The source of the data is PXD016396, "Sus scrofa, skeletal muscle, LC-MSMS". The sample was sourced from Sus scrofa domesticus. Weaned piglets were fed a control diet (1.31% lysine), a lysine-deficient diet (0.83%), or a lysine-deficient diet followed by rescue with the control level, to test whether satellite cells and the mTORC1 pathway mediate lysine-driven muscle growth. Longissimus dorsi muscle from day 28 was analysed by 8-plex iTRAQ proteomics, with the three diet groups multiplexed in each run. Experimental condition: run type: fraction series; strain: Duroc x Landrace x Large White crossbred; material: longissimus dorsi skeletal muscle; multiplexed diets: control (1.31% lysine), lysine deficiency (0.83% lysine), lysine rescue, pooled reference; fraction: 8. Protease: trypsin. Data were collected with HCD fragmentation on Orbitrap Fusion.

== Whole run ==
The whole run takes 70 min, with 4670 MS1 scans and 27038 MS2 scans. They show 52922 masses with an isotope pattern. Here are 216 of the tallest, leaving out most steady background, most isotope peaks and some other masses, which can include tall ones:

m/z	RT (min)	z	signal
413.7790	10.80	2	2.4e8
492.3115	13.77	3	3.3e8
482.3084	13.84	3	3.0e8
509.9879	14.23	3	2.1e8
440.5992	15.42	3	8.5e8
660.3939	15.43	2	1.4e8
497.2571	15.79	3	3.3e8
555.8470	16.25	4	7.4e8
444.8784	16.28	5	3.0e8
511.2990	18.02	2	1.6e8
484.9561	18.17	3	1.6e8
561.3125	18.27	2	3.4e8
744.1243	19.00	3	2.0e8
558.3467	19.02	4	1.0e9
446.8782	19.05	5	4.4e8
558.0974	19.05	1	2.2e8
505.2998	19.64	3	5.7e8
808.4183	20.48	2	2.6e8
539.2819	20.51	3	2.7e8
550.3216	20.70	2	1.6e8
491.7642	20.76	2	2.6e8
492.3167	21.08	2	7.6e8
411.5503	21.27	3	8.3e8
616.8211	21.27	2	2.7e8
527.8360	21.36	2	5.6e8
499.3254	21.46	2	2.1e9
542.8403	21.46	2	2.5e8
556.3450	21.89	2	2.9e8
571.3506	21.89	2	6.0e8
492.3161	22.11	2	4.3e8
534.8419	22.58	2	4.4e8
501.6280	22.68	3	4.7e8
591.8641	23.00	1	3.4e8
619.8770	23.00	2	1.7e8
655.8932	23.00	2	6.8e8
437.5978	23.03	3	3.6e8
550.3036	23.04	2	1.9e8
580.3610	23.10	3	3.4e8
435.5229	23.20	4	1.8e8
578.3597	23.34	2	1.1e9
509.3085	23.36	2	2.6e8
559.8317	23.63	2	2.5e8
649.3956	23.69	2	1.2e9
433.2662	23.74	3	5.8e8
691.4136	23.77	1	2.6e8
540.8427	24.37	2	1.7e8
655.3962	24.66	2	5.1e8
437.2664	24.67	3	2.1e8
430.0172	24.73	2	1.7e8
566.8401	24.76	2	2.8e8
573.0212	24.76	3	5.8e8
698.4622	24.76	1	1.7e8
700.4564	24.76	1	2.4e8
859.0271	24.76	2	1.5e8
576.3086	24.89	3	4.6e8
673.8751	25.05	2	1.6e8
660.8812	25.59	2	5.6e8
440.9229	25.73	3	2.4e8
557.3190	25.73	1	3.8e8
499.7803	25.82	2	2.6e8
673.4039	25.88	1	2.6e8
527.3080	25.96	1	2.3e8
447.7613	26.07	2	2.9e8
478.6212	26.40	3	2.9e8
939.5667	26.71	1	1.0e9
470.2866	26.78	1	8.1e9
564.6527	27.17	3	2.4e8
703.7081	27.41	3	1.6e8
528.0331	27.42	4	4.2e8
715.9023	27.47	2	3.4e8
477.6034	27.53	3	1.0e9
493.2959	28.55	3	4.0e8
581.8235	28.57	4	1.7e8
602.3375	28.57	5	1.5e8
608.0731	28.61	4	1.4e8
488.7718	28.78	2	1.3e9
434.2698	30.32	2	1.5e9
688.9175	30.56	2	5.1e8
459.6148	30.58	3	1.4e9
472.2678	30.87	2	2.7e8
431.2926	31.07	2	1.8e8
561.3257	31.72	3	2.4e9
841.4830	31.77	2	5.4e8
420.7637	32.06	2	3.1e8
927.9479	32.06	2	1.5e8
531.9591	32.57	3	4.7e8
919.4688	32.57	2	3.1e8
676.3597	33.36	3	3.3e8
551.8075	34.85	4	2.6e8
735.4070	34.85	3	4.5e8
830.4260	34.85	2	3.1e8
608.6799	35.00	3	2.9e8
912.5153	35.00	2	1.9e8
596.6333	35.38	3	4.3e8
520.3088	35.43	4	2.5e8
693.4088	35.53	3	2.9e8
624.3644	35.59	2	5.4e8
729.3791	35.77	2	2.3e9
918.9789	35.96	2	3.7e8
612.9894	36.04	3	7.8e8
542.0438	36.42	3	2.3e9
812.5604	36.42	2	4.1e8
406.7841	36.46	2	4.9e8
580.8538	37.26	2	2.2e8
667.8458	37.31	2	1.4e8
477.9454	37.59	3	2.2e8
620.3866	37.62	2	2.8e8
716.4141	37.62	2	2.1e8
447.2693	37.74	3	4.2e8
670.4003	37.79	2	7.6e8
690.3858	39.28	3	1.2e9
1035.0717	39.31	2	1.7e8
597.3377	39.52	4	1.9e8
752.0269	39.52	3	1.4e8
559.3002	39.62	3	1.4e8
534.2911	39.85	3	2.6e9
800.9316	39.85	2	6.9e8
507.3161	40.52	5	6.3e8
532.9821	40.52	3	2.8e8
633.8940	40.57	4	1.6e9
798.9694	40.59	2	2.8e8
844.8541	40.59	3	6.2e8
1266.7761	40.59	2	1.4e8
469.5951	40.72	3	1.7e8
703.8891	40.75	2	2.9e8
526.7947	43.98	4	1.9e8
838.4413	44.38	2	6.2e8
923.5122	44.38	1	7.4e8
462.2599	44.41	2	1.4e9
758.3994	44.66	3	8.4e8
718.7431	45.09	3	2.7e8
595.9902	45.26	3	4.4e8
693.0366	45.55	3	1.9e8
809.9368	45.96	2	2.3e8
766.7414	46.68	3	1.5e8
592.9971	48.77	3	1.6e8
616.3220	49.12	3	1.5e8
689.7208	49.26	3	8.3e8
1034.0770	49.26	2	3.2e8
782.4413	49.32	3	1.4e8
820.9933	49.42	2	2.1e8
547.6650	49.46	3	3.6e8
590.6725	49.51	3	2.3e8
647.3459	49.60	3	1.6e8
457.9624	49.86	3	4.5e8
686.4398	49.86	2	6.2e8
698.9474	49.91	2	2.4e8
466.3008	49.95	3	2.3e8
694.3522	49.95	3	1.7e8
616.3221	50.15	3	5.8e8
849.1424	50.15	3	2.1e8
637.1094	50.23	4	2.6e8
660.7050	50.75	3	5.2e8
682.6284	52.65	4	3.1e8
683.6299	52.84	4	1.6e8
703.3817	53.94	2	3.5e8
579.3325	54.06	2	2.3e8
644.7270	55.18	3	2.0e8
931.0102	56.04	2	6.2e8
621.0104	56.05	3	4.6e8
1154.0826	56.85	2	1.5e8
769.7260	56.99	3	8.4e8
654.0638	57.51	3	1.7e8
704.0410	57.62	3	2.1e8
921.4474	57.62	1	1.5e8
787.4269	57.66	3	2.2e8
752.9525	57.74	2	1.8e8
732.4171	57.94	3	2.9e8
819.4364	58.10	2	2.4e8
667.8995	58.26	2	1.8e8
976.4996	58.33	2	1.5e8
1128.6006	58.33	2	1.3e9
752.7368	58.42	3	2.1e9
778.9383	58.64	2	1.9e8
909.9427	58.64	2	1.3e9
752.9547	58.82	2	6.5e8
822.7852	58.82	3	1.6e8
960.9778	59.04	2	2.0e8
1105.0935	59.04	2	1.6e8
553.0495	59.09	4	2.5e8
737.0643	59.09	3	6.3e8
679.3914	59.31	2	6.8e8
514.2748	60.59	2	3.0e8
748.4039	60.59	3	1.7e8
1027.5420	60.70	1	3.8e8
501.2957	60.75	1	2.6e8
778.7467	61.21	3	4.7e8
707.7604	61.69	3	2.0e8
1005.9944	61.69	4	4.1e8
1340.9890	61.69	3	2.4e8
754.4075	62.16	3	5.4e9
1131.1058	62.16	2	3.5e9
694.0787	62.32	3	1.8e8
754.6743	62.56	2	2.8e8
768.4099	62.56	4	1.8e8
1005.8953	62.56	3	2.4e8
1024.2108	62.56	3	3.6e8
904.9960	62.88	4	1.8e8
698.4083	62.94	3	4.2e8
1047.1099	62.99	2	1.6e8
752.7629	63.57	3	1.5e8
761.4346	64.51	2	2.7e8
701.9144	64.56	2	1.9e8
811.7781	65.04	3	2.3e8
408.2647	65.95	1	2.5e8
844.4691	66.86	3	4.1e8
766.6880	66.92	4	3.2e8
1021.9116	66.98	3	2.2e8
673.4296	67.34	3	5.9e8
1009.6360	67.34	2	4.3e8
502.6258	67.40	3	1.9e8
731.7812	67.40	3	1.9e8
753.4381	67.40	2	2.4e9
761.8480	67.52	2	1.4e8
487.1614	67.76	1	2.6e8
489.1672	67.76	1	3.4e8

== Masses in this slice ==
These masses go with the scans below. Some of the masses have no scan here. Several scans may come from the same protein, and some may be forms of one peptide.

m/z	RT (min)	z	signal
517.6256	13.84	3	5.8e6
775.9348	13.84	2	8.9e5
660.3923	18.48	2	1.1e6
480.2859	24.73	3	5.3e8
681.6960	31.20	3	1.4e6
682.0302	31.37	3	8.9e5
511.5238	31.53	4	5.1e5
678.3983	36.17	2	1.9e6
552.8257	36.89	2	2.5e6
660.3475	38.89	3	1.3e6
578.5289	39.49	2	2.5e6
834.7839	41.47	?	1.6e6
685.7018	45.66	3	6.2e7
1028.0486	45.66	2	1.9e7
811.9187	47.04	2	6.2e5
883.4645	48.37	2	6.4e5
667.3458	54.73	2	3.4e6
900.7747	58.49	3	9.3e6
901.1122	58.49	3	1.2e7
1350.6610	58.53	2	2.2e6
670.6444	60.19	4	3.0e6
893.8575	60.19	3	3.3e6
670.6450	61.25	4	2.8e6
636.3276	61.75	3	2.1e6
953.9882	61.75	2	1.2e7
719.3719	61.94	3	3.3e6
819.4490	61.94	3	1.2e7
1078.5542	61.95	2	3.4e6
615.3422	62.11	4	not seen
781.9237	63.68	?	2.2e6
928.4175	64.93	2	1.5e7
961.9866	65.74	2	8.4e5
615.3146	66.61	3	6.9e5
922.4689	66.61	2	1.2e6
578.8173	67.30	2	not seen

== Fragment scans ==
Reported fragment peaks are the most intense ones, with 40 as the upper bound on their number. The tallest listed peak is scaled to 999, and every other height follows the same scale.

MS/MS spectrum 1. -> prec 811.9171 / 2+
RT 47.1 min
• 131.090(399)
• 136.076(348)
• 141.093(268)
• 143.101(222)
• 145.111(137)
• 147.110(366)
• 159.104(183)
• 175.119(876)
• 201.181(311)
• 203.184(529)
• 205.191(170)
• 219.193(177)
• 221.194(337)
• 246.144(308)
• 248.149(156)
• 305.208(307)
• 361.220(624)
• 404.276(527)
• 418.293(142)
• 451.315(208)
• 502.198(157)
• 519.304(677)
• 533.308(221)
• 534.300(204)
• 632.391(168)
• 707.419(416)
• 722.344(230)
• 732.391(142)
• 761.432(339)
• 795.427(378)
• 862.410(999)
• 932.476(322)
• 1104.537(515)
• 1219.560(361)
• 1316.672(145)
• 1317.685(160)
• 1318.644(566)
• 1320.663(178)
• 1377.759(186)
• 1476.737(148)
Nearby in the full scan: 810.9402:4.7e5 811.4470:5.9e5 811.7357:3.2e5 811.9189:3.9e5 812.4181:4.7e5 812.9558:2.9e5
Peak assignments:
- 862.410: y_8
- 175.119: y_1
- 519.304: b_2
- 361.220: y_3
- 404.276: b_1
- 1104.537: y_10
- 1219.560: y_11
- 761.432: b_4
- 632.391: b_3
- 502.198: int. PGTMD
ID: [+304.2054]-VDLEPGTMDSVR
Conf.: almost certain, 99%
From: Tubulin beta chain (P02554) (or a close relative)

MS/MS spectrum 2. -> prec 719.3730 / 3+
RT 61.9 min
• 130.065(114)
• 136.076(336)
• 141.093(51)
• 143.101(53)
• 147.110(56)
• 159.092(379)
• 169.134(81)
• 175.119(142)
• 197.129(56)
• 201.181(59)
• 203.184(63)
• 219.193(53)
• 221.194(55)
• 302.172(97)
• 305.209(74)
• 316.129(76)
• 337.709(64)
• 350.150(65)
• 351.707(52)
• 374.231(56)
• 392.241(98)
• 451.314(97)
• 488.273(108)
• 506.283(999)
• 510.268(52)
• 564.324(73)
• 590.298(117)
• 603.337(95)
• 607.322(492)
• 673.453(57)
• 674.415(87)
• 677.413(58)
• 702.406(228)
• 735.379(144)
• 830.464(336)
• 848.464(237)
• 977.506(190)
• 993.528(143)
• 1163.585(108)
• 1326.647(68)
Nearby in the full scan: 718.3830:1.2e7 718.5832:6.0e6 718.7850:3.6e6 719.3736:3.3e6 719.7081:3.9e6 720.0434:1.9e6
Peak assignments:
- 506.283: b_2
- 607.322: y_5
- 159.092: Imm-W
- 136.076: Imm-Y
- 830.464: b_5
- 848.464: y_7
- 702.406: b_4
- 977.506: y_8
- 735.379: y_6
- 993.528: b_6
- 175.119: y_1
- 590.298: y_5-17
- 488.273: b_2-18
- 1163.585: y_9
- 392.241: b_1
- 603.337: b_3
- 674.415: a_4
- 169.134: int. PV-28
- 316.129: int. WE
- 1326.647: y_10
- 350.150: int. YW
- 197.129: int. PV
- 510.268: y_4
ID: [+304.2054]-SNPVQYWEIQPSTFR
Conf.: almost certain, 99%
From: Decorin (DCN, Q9XSD9)

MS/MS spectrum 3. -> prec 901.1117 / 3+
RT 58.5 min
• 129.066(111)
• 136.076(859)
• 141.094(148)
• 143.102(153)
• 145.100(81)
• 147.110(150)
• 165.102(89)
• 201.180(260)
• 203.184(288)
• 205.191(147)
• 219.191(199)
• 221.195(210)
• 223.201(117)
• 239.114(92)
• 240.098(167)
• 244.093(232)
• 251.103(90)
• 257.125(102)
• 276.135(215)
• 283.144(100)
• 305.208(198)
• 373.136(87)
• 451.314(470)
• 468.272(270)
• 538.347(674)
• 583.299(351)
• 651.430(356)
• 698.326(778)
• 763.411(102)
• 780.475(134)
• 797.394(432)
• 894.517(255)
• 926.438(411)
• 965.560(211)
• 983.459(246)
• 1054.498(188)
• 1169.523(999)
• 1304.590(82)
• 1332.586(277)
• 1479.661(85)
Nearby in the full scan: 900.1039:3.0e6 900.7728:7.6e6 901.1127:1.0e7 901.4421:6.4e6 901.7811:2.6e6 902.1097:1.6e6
Peak assignments:
- 1169.523: b_8
- 136.076: Imm-Y
- 698.326: b_3
- 538.347: y_2
- 451.314: y_1
- 797.394: b_4
- 926.438: b_5
- 651.430: y_3
- 583.299: b_2
- 1332.586: b_9
- 468.272: b_1
- 894.517: y_5
- 983.459: b_6
- 244.093: int. NE
- 276.135: int. FQ
- 965.560: y_6
- 1054.498: b_7
- 780.475: y_4
- 129.066: int. GA
- 257.125: int. QQ
- 373.136: int. EGAN[+0.9840]
- 1479.661: b_10
- 1304.590: a_9
ID: [+304.2054]-YDDVEGAN[+0.9840]YFQQANELSK[+304.2054] as its M+1 isotope
Conf.: highly likely, 90%
From: NADH-ubiquinone oxidoreductase 75 kDa subunit, mitochondrial (NDUFS1, A0A8D1AAL8)

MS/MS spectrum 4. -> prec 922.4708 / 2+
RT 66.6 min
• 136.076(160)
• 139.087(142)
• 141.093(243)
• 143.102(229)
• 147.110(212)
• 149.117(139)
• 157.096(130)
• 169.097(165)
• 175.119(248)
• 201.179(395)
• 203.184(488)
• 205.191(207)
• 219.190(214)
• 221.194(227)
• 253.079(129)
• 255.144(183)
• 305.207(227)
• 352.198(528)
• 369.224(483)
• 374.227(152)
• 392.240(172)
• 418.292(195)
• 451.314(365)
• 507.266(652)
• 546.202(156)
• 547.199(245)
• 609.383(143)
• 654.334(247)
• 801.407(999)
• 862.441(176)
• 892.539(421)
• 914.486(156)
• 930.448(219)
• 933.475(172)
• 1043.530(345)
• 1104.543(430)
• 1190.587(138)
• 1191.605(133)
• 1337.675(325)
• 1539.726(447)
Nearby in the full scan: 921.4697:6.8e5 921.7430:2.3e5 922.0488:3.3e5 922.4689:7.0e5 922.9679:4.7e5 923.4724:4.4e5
Peak assignments:
- 801.407: b_4
- 507.266: b_2
- 352.198: y_3-17
- 369.224: y_3
- 1043.530: b_6
- 1337.675: y_11
- 175.119: y_1
- 654.334: b_3
- 930.448: y_8
- 255.144: y_2-17
- 392.240: b_1
- 914.486: b_5
- 1190.587: y_10
ID: [+304.2054]-SDFFLEGPFMPPR
Conf.: almost certain, 99%
From: Eukaryotic translation initiation factor 4 gamma 2 (EIF4G2, A0A8D1ZNP1)

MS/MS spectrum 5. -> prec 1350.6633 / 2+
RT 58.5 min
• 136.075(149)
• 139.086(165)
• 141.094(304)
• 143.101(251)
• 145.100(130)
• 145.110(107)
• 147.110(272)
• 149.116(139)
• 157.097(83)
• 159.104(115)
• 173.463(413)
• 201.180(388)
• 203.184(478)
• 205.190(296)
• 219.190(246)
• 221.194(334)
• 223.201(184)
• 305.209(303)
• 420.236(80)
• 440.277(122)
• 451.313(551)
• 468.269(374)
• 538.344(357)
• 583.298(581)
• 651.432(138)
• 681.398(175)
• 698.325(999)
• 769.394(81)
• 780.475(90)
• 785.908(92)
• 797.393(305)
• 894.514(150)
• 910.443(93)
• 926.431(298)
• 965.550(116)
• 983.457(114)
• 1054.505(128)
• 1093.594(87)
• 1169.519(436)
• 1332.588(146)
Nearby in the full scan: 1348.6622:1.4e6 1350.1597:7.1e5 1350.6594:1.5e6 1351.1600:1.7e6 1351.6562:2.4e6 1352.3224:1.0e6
Peak assignments:
- 698.325: b_3
- 583.298: b_2
- 451.313: y_1
- 1169.519: b_8
- 468.269: b_1
- 538.344: y_2
- 797.393: b_4
- 305.209: cleaved tag
- 926.431: b_5
- 894.514: y_5
- 136.075: Imm-Y
- 1332.588: b_9
- 651.432: y_3
- 1054.505: b_7
- 440.277: a_1
- 965.550: y_6
- 983.457: b_6
- 780.475: y_4
- 1093.594: y_7
- 769.394: a_4
ID: [+304.2054]-YDDVEGAN[+0.9840]YFQQANELSK[+304.2054]
Conf.: almost certain, 99%
From: NADH-ubiquinone oxidoreductase 75 kDa subunit, mitochondrial (NDUFS1, A0A8D1AAL8)

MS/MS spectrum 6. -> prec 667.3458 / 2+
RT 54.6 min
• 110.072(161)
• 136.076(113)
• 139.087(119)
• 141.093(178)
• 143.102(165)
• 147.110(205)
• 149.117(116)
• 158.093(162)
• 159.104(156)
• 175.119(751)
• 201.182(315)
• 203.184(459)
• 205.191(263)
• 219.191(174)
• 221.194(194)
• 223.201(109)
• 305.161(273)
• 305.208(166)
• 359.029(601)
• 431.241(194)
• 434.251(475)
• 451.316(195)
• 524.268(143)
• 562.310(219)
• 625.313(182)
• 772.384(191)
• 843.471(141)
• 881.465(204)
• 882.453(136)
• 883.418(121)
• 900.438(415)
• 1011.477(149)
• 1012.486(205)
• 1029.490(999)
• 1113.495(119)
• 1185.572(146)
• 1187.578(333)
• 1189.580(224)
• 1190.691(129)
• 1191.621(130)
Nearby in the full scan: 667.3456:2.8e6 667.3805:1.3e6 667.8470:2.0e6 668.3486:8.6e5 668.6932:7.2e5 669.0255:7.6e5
Peak assignments:
- 175.119: y_1
- 434.251: b_1
- 900.438: y_7
- 305.161: y_2-17
- 562.310: b_2
- 881.465: b_5
- 772.384: y_6
- 625.313: y_5
- 158.093: y_1-17
- 524.268: y_4
- 883.418: y_7-17
ID: [+304.2054]-EQFTAMFR
Conf.: almost certain, 99%
From: Tubulin beta chain (P02554) (or a close relative)

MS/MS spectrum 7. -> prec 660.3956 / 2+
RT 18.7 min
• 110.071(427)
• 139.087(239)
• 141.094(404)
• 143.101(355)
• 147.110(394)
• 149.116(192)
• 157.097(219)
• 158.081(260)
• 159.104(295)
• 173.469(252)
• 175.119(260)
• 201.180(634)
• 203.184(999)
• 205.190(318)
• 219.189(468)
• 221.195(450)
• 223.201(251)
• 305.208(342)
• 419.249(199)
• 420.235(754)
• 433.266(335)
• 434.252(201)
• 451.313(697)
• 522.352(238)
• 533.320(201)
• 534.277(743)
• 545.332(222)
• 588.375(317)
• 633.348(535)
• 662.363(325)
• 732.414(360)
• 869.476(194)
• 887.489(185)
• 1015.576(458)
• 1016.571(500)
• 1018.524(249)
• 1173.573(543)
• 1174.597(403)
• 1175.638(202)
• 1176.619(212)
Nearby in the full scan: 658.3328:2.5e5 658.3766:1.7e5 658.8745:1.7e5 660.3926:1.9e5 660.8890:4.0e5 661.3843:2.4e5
Peak assignments: -
ID: no peptide assigned

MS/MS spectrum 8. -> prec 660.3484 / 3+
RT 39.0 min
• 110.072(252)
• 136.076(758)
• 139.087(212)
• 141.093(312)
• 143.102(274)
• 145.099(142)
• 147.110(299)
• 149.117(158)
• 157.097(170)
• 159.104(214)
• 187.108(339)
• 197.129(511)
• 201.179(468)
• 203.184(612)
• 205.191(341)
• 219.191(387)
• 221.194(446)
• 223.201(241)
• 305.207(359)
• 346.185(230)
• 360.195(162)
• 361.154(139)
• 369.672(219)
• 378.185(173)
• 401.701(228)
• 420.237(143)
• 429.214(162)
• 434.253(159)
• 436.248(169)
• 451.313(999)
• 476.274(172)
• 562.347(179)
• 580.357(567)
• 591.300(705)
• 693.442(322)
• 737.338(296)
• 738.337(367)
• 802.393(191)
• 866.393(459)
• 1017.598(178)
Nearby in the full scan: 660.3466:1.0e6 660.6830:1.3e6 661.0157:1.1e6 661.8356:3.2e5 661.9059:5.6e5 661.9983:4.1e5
Peak assignments:
- 451.313: y_1
- 136.076: Imm-Y
- 591.300: b_3
- 580.357: y_2
- 866.393: b_5
- 738.337: b_4
- 693.442: y_3
- 802.393: b_5-64
- 562.347: y_2-18
- 476.274: b_2
ID: [+304.2054]-GNDM[+15.9949]QVGTYIEK[+304.2054]
Conf.: almost certain, 99%
From: NADH-ubiquinone oxidoreductase 75 kDa subunit, mitochondrial (NDUFS1, A0A8D1AAL8)

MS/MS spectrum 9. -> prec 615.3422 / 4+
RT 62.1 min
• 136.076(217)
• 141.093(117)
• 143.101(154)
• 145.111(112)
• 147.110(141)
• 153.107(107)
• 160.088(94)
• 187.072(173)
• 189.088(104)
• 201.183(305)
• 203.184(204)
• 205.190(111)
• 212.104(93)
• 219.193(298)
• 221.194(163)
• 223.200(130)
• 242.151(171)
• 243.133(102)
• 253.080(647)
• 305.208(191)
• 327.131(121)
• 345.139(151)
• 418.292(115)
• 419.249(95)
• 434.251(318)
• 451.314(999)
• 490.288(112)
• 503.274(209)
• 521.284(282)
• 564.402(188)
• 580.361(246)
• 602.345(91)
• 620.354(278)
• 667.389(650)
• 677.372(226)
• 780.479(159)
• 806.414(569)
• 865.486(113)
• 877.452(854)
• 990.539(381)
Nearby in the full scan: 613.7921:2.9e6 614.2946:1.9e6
Peak assignments:
- 451.314: y_1
- 877.452: b_6
- 667.389: y_3
- 806.414: b_5
- 990.539: b_7
- 434.251: b_1
- 521.284: b_2
- 620.354: b_3
- 580.361: y_2
- 677.372: b_4
- 503.274: b_2-18
- 305.208: cleaved tag
- 187.072: int. GE
- 242.151: int. LQ
- 780.479: y_4
- 345.139: int. QTD
- 327.131: int. QTD-18
- 602.345: b_3-18
ID: [+304.2054]-ESVGEAILQTDQTLSEK[+304.2054] as its M+2 isotope
Conf.: almost certain, 98%
From: Guanylate binding protein 1 (GBP1, W5TZE9)

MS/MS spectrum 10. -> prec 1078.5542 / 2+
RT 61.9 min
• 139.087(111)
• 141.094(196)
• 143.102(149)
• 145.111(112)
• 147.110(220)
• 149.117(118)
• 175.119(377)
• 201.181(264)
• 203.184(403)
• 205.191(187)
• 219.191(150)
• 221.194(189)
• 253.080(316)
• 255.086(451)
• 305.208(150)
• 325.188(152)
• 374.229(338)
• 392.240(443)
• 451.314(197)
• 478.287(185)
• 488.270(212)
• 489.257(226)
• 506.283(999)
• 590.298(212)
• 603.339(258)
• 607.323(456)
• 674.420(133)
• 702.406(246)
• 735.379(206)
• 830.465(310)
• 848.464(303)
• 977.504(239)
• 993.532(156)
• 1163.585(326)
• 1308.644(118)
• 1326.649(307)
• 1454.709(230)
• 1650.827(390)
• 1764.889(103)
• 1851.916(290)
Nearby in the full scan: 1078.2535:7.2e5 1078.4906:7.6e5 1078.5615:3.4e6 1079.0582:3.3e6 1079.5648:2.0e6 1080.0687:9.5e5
The same neutral mass as scan 2, in a different charge state and at about the same time. The peaks in common include that scan's b_6, y_1, y_5, y_6, y_7, y_8, y_9 and y_10.
Peak assignments:
- 506.283: b_2
- 607.323: y_5
- 392.240: b_1
- 1650.827: y_13
- 175.119: y_1
- 1163.585: y_9
- 830.465: b_5
- 1326.649: y_10
- 848.464: y_7
- 603.339: b_3
- 702.406: b_4
- 977.504: y_8
- 1454.709: y_11
- 489.257: y_8(2+)
- 590.298: y_5-17
- 735.379: y_6
- 993.532: b_6
- 325.188: int. PVQ
- 1308.644: b_8
ID: [+304.2054]-SNPVQYWEIQPSTFR
Conf.: almost certain, 99%
From: Decorin (DCN, Q9XSD9)

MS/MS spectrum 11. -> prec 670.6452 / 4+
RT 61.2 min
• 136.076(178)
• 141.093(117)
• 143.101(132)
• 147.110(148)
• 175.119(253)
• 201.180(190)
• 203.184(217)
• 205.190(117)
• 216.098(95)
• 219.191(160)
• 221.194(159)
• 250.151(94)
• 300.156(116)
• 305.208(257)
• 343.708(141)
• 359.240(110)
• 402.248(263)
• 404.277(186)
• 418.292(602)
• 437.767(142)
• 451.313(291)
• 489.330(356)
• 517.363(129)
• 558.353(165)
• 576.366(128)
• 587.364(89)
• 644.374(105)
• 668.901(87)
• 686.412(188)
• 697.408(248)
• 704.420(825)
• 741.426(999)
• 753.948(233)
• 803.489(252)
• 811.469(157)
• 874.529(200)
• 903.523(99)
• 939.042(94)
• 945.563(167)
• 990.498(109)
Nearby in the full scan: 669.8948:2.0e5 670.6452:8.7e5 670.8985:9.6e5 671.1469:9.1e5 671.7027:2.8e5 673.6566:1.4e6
Peak assignments:
- 741.426: y_7
- 704.420: b_4
- 418.292: b_1
- 489.330: b_2
- 175.119: y_1
- 803.489: b_5
- 697.408: y_10(2+)
- 753.948: y_11(2+)
- 874.529: b_6
- 686.412: b_4-18
- 136.076: Imm-Y
- 945.563: b_7
- 558.353: b_3-18
- 811.469: y_12(2+)
- 576.366: b_3
- 300.156: int. ALD
- 359.240: y_3
- 644.374: y_6
- 903.523: y_14(2+)
- 216.098: int. SQ
- 939.042: y_15(2+)
- 587.364: y_8(2+)
- 668.901: y_9(2+)
ID: [+304.2054]-IASQVAALDLGYK[+304.2054]PGVEAIR
Conf.: almost certain, 99%
From: NADH-ubiquinone oxidoreductase 75 kDa subunit, mitochondrial (NDUFS1, A0A8D1AAL8)

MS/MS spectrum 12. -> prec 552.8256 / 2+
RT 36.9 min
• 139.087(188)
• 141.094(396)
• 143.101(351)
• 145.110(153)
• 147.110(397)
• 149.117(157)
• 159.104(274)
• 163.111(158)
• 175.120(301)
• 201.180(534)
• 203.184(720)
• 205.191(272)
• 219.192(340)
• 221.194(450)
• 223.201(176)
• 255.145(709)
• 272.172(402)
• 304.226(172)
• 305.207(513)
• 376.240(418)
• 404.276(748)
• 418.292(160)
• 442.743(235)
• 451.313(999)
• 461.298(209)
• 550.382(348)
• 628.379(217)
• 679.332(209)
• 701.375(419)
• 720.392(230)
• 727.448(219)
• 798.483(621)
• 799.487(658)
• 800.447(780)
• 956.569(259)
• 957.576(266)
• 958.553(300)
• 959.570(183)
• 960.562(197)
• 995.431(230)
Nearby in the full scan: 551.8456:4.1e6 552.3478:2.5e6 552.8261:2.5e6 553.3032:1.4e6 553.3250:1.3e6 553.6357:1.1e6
Peak assignments:
- 404.276: b_1
- 255.145: y_2-17
- 701.375: y_6
- 272.172: y_2
- 175.120: y_1
- 720.392: b_4
- 461.298: b_2
ID: [+304.2054]-VGMQIPR
Conf.: almost certain, 99%
From: NADH-ubiquinone oxidoreductase 75 kDa subunit, mitochondrial (NDUFS1, A0A8D1AAL8)

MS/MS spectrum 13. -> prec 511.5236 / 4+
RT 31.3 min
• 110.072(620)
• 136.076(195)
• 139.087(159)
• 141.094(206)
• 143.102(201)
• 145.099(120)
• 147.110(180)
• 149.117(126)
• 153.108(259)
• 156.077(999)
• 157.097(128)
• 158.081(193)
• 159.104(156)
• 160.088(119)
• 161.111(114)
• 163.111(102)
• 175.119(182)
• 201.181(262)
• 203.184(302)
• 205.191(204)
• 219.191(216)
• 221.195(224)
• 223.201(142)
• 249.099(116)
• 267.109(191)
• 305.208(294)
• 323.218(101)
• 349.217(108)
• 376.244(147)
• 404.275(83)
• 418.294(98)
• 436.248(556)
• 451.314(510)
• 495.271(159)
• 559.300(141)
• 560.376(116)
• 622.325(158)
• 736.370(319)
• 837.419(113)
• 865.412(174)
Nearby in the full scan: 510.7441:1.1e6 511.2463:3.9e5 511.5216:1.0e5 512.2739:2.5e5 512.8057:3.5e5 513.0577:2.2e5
Peak assignments:
- 110.072: Imm-H
- 451.314: y_1
- 136.076: Imm-Y
- 495.271: b_6(2+)
- 376.244: b_1
- 559.300: b_7(2+)
- 560.376: b_3
- 349.217: b_4(2+)
ID: [+304.2054]-AIAHYEQQM[+15.9949]AEK[+304.2054]
Conf.: almost certain, 99%
From: Guanylate binding protein 1 (GBP1, W5TZE9)

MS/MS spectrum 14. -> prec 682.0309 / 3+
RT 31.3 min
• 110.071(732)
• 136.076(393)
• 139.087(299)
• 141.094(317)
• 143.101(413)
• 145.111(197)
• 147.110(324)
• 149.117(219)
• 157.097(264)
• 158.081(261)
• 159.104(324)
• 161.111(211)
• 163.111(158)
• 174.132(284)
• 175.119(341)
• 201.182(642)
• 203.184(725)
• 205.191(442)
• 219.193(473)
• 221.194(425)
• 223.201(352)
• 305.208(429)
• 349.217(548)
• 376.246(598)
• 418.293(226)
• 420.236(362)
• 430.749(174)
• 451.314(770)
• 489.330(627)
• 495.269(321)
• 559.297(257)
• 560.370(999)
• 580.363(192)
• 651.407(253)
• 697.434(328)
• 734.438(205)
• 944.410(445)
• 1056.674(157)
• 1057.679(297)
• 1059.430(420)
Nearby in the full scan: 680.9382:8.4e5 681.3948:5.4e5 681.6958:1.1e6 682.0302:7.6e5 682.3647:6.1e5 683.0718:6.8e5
Peak assignments:
- 560.370: b_3
- 451.314: y_1
- 110.071: Imm-H
- 489.330: b_2
- 376.246: b_1
- 349.217: b_4(2+)
- 136.076: Imm-Y
- 697.434: b_4
- 495.269: b_6(2+)
- 559.297: b_7(2+)
- 651.407: y_3
- 734.438: y_4-64
- 580.363: y_2
- 430.749: b_5(2+)
ID: [+304.2054]-AIAHYEQQM[+15.9949]AEK[+304.2054] as its M+1 isotope
Conf.: almost certain, 99%
From: Guanylate binding protein 1 (GBP1, W5TZE9)

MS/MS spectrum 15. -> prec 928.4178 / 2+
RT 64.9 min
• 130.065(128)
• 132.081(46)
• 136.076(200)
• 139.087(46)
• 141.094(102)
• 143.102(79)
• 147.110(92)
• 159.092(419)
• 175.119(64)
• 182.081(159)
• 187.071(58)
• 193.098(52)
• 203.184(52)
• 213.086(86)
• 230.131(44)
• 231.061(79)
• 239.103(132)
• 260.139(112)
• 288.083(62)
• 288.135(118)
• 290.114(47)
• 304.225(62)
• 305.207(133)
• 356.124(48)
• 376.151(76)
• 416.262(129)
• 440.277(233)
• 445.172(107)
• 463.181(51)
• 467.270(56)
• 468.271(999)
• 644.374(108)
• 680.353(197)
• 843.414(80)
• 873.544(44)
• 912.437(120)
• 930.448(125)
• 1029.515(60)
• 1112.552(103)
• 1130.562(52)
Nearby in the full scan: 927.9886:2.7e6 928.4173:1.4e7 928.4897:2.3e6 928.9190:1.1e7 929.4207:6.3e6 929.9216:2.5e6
Peak assignments:
- 468.271: b_1
- 159.092: Imm-W
- 440.277: a_1
- 136.076: Imm-Y
- 680.353: b_3
- 182.081: y_1
- 239.103: y_2
- 930.448: b_5
- 912.437: b_5-18
- 288.135: int. TW
- 260.139: int. TW-28
- 1112.552: b_7-18
- 213.086: int. PD
- 843.414: b_4
- 231.061: int. DD
- 376.151: int. PDY
- 288.083: int. DDG
- 1029.515: b_6
- 187.071: int. AD
- 1130.562: b_7
- 463.181: int. PDYS
ID: [+304.2054]-YPDYSVTWADDGY
Conf.: almost certain, 99%
From: 14 kDa phosphohistidine phosphatase (PHPT1, P59083)

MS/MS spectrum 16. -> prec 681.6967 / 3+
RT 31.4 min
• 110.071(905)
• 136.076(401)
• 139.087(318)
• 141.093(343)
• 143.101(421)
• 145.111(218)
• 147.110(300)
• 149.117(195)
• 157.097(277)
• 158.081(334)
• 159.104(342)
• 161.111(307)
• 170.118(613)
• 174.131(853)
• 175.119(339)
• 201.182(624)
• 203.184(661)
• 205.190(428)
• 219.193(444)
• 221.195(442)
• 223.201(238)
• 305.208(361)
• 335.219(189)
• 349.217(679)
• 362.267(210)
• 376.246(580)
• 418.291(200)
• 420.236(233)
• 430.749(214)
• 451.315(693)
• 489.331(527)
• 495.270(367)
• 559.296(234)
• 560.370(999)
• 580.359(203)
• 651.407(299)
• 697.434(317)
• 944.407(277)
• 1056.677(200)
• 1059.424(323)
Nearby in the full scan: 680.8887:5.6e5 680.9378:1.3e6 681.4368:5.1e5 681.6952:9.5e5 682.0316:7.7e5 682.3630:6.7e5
The same neutral mass as scan 13, in a different charge state and at about the same time. Shared peaks include scan 13's b_1, b_3, b_4(2+), b_6(2+), b_7(2+) and y_1.
Peak assignments:
- 560.370: b_3
- 110.071: Imm-H
- 451.315: y_1
- 349.217: b_4(2+)
- 376.246: b_1
- 489.331: b_2
- 136.076: Imm-Y
- 495.270: b_6(2+)
- 697.434: b_4
- 559.296: b_7(2+)
- 430.749: b_5(2+)
- 580.359: y_2
ID: [+304.2054]-AIAHYEQQM[+15.9949]AEK[+304.2054]
Conf.: almost certain, 99%
From: Guanylate binding protein 1 (GBP1, W5TZE9)

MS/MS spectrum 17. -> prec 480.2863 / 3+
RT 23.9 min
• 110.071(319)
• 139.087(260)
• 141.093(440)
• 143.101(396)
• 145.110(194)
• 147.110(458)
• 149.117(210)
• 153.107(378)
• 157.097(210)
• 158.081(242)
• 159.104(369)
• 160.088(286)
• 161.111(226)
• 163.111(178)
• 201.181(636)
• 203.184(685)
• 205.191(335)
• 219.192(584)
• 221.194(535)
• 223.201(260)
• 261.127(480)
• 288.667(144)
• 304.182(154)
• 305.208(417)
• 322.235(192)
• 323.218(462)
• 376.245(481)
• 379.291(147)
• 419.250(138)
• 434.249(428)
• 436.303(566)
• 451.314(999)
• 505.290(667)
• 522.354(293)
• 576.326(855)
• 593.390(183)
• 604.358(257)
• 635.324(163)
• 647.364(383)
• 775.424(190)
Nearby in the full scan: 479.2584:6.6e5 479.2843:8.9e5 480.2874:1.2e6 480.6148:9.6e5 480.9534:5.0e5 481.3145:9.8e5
Peak assignments:
- 451.314: y_1
- 576.326: b_3
- 505.290: b_2
- 376.245: b_1
- 647.364: b_4
- 522.354: y_2
- 775.424: b_5
- 593.390: y_3
ID: [+304.2054]-AEAAQAAAK[+304.2054]
Conf.: almost certain, 99%
From: Guanylate binding protein 1 (GBP1, W5TZE9)

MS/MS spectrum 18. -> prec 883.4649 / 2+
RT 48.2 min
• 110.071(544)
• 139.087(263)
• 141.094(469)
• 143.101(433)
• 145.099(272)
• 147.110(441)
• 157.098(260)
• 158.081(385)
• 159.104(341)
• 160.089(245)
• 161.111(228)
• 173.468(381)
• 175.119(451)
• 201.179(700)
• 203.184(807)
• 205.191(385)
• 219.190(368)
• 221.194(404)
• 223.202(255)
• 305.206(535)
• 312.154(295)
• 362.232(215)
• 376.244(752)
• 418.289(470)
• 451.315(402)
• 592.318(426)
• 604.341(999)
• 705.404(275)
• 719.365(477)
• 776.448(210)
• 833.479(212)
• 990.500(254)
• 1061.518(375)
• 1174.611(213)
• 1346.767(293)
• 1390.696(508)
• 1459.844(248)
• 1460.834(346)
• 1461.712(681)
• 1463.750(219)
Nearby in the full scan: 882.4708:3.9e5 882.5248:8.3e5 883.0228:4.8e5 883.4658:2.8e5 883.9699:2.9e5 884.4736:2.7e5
Peak assignments:
- 604.341: y_6
- 376.244: b_1
- 1390.696: y_14
- 719.365: y_7
- 175.119: y_1
- 592.318: b_3
- 1061.518: y_11
- 705.404: b_4
- 990.500: y_10
- 1174.611: y_12
- 833.479: b_6
- 776.448: b_5
ID: [+304.2054]-ASEIAGVDDLGTTGR
Conf.: almost certain, 99%
From: NADH-ubiquinone oxidoreductase 75 kDa subunit, mitochondrial (NDUFS1, A0A8D1AAL8)

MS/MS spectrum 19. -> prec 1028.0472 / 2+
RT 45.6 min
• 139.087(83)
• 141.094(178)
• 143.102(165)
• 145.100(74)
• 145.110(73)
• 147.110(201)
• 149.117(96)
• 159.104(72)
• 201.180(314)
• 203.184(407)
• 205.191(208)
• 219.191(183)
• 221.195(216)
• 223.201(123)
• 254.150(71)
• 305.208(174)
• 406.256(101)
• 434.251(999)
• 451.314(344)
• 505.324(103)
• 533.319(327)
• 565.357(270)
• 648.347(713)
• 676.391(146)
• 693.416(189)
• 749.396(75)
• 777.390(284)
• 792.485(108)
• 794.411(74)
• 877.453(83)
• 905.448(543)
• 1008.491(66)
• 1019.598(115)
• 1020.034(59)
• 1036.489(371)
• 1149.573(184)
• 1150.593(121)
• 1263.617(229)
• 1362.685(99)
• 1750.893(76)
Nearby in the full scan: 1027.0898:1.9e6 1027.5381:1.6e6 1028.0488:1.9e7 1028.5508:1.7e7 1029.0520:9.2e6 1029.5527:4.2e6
Peak assignments:
- 434.251: b_1
- 648.347: b_3
- 905.448: b_5
- 1036.489: b_6
- 451.314: y_1
- 533.319: b_2
- 777.390: b_4
- 565.357: y_2
- 1263.617: b_8
- 693.416: y_3
- 1149.573: b_7
- 676.391: y_3-17
- 1019.598: y_6
- 792.485: y_4
- 505.324: a_2
- 406.256: a_1
- 1362.685: b_9
- 877.453: a_5
- 749.396: a_4
- 1008.491: a_6
ID: [+304.2054]-EVDEQMLNVQNK[+304.2054]
Conf.: almost certain, 99%
From: Tubulin beta chain (P02554) (or a close relative)

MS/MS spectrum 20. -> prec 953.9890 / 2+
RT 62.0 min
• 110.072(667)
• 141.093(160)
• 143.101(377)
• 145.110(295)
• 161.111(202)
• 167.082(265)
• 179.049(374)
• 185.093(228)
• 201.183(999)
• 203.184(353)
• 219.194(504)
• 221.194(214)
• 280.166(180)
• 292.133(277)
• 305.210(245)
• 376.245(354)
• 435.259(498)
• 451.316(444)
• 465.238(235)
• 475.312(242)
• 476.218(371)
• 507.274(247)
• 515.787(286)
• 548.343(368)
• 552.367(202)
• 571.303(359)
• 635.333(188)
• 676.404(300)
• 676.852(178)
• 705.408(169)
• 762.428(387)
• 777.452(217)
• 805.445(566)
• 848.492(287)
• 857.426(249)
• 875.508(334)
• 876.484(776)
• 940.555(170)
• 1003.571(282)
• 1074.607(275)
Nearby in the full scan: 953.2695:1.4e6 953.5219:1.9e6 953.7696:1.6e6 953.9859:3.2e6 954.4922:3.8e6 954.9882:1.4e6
Peak assignments:
- 762.428: b_5
- 179.049: y_1
- 476.218: y_4
- 376.245: b_1
- 875.508: b_6
- 1003.571: b_7
- 292.133: y_2
- 1074.607: b_8
- 305.210: cleaved tag
- 475.312: b_2
- 705.408: b_4
ID: [+304.2054]-AVTEGIQAVEEPSIC[+57.0215]
Conf.: almost certain, 99%
From: NADH-ubiquinone oxidoreductase 75 kDa subunit, mitochondrial (NDUFS1, A0A8D1AAL8)

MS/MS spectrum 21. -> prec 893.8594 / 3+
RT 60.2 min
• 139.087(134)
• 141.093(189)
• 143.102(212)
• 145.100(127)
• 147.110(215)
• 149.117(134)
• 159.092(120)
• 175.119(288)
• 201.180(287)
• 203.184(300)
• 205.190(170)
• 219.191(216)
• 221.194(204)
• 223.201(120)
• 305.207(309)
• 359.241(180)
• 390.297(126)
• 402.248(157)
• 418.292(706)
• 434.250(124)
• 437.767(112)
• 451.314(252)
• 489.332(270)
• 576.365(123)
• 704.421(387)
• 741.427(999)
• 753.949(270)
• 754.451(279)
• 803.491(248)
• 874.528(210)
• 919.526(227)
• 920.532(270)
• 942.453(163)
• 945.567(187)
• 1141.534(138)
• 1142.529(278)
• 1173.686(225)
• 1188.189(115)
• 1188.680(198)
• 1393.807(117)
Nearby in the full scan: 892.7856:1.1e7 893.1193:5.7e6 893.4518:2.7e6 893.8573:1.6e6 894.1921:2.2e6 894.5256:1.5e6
The same neutral mass as scan 11, at another charge. Recurring here: scan 11's b_4, b_5, b_6, b_7, y_1, y_3, y_7 and y_11(2+).
Peak assignments:
- 741.427: y_7
- 418.292: b_1
- 704.421: b_4
- 175.119: y_1
- 754.451: y_11(2+) isotope
- 489.332: b_2
- 753.949: y_11(2+)
- 803.491: b_5
- 1173.686: b_9
- 874.528: b_6
- 945.567: b_7
- 359.241: y_3
- 390.297: a_1
- 576.365: b_3
- 1393.807: y_10
- 1188.189: b_18-17(2+)
ID: [+304.2054]-IASQVAALDLGYK[+304.2054]PGVEAIR
Conf.: almost certain, 99%
From: NADH-ubiquinone oxidoreductase 75 kDa subunit, mitochondrial (NDUFS1, A0A8D1AAL8)

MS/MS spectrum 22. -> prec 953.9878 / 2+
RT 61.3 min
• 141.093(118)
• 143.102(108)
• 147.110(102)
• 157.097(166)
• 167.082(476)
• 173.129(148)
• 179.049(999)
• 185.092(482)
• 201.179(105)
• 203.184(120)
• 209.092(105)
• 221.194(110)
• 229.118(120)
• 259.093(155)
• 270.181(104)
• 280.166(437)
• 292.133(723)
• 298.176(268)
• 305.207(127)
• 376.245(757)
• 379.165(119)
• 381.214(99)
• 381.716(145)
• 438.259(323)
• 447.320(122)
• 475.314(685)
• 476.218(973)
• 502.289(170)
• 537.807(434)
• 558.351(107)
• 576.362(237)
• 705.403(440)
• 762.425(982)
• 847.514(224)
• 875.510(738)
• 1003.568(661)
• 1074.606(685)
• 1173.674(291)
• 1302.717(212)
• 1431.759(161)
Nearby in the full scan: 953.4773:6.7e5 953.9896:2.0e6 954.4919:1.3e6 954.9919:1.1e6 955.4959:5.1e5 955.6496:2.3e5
Same precursor as scan 20. Shared peaks include scan 20's b_4, b_5, b_6, b_7, b_8, y_1, y_2 and y_4.
Peak assignments:
- 179.049: y_1
- 762.425: b_5
- 476.218: y_4
- 376.245: b_1
- 875.510: b_6
- 292.133: y_2
- 475.314: b_2
- 1074.606: b_8
- 1003.568: b_7
- 185.092: int. PS
- 167.082: int. PS-18
- 705.403: b_4
- 280.166: int. PSI-18
- 1173.674: b_9
- 298.176: int. PSI
- 576.362: b_3
- 847.514: a_6
- 1302.717: b_10
- 157.097: int. PS-28
- 1431.759: b_11
- 259.093: int. EE
- 447.320: a_2
- 229.118: int. VE
- 379.165: y_3
- 558.351: b_3-18
ID: [+304.2054]-AVTEGIQAVEEPSIC[+57.0215]
Conf.: almost certain, 99%
From: NADH-ubiquinone oxidoreductase 75 kDa subunit, mitochondrial (NDUFS1, A0A8D1AAL8)

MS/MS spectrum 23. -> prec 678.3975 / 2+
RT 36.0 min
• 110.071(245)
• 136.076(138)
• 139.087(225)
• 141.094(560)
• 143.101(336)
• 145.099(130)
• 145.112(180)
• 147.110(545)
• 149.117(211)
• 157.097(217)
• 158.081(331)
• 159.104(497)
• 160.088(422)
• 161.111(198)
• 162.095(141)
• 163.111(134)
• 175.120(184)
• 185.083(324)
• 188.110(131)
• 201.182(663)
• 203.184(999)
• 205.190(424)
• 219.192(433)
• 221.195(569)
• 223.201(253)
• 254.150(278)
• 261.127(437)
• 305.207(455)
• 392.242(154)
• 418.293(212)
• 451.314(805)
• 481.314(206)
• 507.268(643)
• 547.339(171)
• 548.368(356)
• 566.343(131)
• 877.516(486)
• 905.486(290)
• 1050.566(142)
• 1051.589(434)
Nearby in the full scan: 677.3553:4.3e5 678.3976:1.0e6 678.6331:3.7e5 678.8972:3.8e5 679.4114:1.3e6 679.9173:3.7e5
Peak assignments:
- 451.314: y_1
- 507.268: b_2
- 905.486: b_6
- 392.242: b_1
- 566.343: y_2
ID: [+304.2054]-SDLGLDK[+304.2054]
Conf.: about even, 55%
Alternative assignments: something unlisted (about even, 45%)
From: Decorin (DCN, Q9XSD9), if the peptide is right

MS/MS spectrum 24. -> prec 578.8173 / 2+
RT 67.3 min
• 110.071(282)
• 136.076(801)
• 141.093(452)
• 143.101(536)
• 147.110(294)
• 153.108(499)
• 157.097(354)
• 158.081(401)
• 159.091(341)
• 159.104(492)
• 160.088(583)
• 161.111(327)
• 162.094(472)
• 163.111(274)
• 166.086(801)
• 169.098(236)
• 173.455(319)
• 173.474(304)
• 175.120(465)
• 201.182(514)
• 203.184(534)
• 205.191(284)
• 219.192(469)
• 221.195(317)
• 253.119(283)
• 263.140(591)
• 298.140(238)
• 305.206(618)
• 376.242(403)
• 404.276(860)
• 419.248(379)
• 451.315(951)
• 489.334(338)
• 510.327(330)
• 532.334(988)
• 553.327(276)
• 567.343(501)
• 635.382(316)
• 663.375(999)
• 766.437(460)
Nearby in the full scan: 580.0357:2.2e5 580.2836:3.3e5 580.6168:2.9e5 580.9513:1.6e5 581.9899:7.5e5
Peak assignments:
- 663.375: b_4
- 532.334: b_3
- 404.276: b_1
- 166.086: y_1
- 635.382: a_4
- 253.119: y_2
ID: [+304.2054]-VAGMLQSF
Conf.: almost certain, 98%
From: NADH-ubiquinone oxidoreductase 75 kDa subunit, mitochondrial (NDUFS1, A0A8D1AAL8)

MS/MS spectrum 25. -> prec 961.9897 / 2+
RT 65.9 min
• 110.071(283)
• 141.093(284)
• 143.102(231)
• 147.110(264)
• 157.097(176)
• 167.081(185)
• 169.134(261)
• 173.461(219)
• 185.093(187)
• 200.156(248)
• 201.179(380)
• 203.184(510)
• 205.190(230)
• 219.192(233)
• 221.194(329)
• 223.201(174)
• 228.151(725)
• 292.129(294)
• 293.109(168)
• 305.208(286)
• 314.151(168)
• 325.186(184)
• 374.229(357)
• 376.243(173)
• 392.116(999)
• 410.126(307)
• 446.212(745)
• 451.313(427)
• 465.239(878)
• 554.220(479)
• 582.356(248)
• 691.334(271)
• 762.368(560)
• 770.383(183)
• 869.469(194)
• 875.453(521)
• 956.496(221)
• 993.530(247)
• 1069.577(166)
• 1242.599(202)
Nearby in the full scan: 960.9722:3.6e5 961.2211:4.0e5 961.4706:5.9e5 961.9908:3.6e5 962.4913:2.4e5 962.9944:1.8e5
Peak assignments:
- 292.129: y_2-18
- 305.208: cleaved tag
- 956.496: b_7
- 869.469: b_6
- 770.383: b_5
- 376.243: b_1
- 293.109: y_2-17
- 1069.577: b_8
ID: [+304.2054]-ASYSGVSLFSNPVQY
Conf.: more likely than not, 65%
Alternative assignments: something unlisted (less likely, 35%)
From: Decorin (DCN, Q9XSD9), if the peptide is right

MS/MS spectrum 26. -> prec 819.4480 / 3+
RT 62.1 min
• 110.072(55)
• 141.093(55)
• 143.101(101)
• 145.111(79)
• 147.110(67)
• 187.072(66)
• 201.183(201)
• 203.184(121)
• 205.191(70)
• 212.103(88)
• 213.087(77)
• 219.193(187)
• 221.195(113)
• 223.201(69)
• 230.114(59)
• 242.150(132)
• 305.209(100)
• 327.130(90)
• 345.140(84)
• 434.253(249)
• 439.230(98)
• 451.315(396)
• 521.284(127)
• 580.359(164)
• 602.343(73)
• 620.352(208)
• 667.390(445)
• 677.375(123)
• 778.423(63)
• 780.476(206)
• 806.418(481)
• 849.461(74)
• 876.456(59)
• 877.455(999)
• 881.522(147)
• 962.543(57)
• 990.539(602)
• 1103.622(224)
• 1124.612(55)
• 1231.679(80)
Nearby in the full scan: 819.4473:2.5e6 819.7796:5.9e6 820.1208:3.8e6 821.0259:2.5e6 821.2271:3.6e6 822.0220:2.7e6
Peak assignments:
- 877.455: b_6
- 990.539: b_7
- 806.418: b_5
- 667.390: y_3
- 451.315: y_1
- 434.253: b_1
- 1103.622: b_8
- 620.352: b_3
- 780.476: y_4
- 580.359: y_2
- 881.522: y_5
- 242.150: int. LQ
- 521.284: b_2
- 677.375: b_4
- 327.130: int. QTD-18
- 212.103: int. QT-18
- 345.140: int. QTD
- 1231.679: b_9
- 849.461: a_6
- 602.343: b_3-18
- 187.072: int. GE
- 778.423: a_5
- 230.114: int. QT
- 962.543: a_7
- 1124.612: y_7
ID: [+304.2054]-ESVGEAILQTDQTLSEK[+304.2054]
Conf.: almost certain, 99%
From: Guanylate binding protein 1 (GBP1, W5TZE9)

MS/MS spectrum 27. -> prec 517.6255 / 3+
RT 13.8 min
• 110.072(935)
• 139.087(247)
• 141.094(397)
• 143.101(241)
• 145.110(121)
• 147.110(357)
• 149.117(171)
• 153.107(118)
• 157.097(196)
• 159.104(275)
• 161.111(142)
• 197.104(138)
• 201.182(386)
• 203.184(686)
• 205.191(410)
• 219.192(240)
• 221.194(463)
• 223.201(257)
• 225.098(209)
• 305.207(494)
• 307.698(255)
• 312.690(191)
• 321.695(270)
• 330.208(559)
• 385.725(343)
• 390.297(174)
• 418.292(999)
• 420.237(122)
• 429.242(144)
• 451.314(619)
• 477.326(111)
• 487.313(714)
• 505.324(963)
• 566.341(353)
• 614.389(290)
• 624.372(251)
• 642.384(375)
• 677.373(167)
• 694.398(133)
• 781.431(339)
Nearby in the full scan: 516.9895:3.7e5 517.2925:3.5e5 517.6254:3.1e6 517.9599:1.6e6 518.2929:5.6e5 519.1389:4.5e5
Peak assignments:
- 418.292: b_1
- 505.324: b_2
- 110.072: Imm-H
- 487.313: b_2-18
- 451.314: y_1
- 642.384: b_3
- 566.341: y_2
- 385.725: b_4(2+)
- 781.431: y_4
- 614.389: a_3
- 321.695: b_3(2+)
- 624.372: b_3-18
- 225.098: int. SH
- 312.690: b_3-18(2+)
- 390.297: a_1
- 677.373: y_3-17
- 429.242: b_5(2+)
- 197.104: int. SH-28
- 694.398: y_3
- 420.237: b_5-18(2+)
- 477.326: a_2
ID: [+304.2054]-ISHQSQDK[+304.2054]
Conf.: almost certain, 99%
From: 14 kDa phosphohistidine phosphatase (PHPT1, P59083)

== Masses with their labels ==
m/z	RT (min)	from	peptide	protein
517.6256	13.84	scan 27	[+304.2054]-ISHQSQDK[+304.2054]	PHPT1
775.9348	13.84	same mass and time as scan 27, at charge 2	[+304.2054]-ISHQSQDK[+304.2054]	PHPT1
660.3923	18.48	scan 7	unknown	-
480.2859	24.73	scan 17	[+304.2054]-AEAAQAAAK[+304.2054]	GBP1
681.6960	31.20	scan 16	[+304.2054]-AIAHYEQQM[+15.9949]AEK[+304.2054]	GBP1
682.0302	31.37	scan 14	[+304.2054]-AIAHYEQQM[+15.9949]AEK[+304.2054] as its M+1 isotope	GBP1
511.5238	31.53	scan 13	[+304.2054]-AIAHYEQQM[+15.9949]AEK[+304.2054]	GBP1
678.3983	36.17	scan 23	[+304.2054]-SDLGLDK[+304.2054] (uncertain)	DCN, if the peptide is right
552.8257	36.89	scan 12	[+304.2054]-VGMQIPR	NDUFS1
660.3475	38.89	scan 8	[+304.2054]-GNDM[+15.9949]QVGTYIEK[+304.2054]	NDUFS1
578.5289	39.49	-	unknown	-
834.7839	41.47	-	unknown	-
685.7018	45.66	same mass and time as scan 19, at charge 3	[+304.2054]-EVDEQMLNVQNK[+304.2054]	Tubulin beta chain (P02554) (or a close relative)
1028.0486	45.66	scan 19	[+304.2054]-EVDEQMLNVQNK[+304.2054]	Tubulin beta chain (P02554) (or a close relative)
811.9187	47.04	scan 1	[+304.2054]-VDLEPGTMDSVR	Tubulin beta chain (P02554) (or a close relative)
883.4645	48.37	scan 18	[+304.2054]-ASEIAGVDDLGTTGR	NDUFS1
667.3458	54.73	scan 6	[+304.2054]-EQFTAMFR	Tubulin beta chain (P02554) (or a close relative)
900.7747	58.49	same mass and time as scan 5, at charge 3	[+304.2054]-YDDVEGAN[+0.9840]YFQQANELSK[+304.2054]	NDUFS1
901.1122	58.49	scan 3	[+304.2054]-YDDVEGAN[+0.9840]YFQQANELSK[+304.2054] as its M+1 isotope	NDUFS1
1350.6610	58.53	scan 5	[+304.2054]-YDDVEGAN[+0.9840]YFQQANELSK[+304.2054]	NDUFS1
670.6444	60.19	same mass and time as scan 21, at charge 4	[+304.2054]-IASQVAALDLGYK[+304.2054]PGVEAIR	NDUFS1
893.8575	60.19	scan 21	[+304.2054]-IASQVAALDLGYK[+304.2054]PGVEAIR	NDUFS1
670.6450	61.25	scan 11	[+304.2054]-IASQVAALDLGYK[+304.2054]PGVEAIR	NDUFS1
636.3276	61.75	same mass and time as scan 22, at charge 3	[+304.2054]-AVTEGIQAVEEPSIC[+57.0215]	NDUFS1
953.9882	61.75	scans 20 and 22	[+304.2054]-AVTEGIQAVEEPSIC[+57.0215]	NDUFS1
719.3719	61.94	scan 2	[+304.2054]-SNPVQYWEIQPSTFR	DCN
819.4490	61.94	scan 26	[+304.2054]-ESVGEAILQTDQTLSEK[+304.2054]	GBP1
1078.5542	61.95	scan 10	[+304.2054]-SNPVQYWEIQPSTFR	DCN
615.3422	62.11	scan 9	[+304.2054]-ESVGEAILQTDQTLSEK[+304.2054] as its M+2 isotope	GBP1
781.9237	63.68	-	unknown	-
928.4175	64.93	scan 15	[+304.2054]-YPDYSVTWADDGY	PHPT1
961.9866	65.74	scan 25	[+304.2054]-ASYSGVSLFSNPVQY (uncertain)	DCN, if the peptide is right
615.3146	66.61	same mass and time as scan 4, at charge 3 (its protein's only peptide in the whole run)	[+304.2054]-SDFFLEGPFMPPR	EIF4G2 (rests on one peptide)
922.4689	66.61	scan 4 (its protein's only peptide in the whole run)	[+304.2054]-SDFFLEGPFMPPR	EIF4G2 (rests on one peptide)
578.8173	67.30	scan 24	[+304.2054]-VAGMLQSF	NDUFS1

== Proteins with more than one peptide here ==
- Scans 1, 6 and 19: 3 peptides of Tubulin beta chain (P02554). These scans cover residues 66-77, 325-336 and 383-390 of its 445 residues. Each could also come from a close relative.
- Scans 3, 5, 8, 11, 12, 18, 20, 21, 22 and 24: 7 peptides of NADH-ubiquinone oxidoreductase 75 kDa subunit, mitochondrial (NDUFS1, A0A8D1AAL8). These scans cover residues 78-84, 208-234, 348-355, 541-560, 678-695 and 735-749 of its 749 residues.
- Scans 9, 13, 14, 16, 17 and 26: 3 peptides of Guanylate binding protein 1 (GBP1, W5TZE9). These scans cover residues 328-339, 466-482 and 493-501 of its 590 residues.
- Scans 15 and 27: 2 peptides of 14 kDa phosphohistidine phosphatase (PHPT1, P59083). These scans cover residues 80-87 and 114-126 of its 126 residues.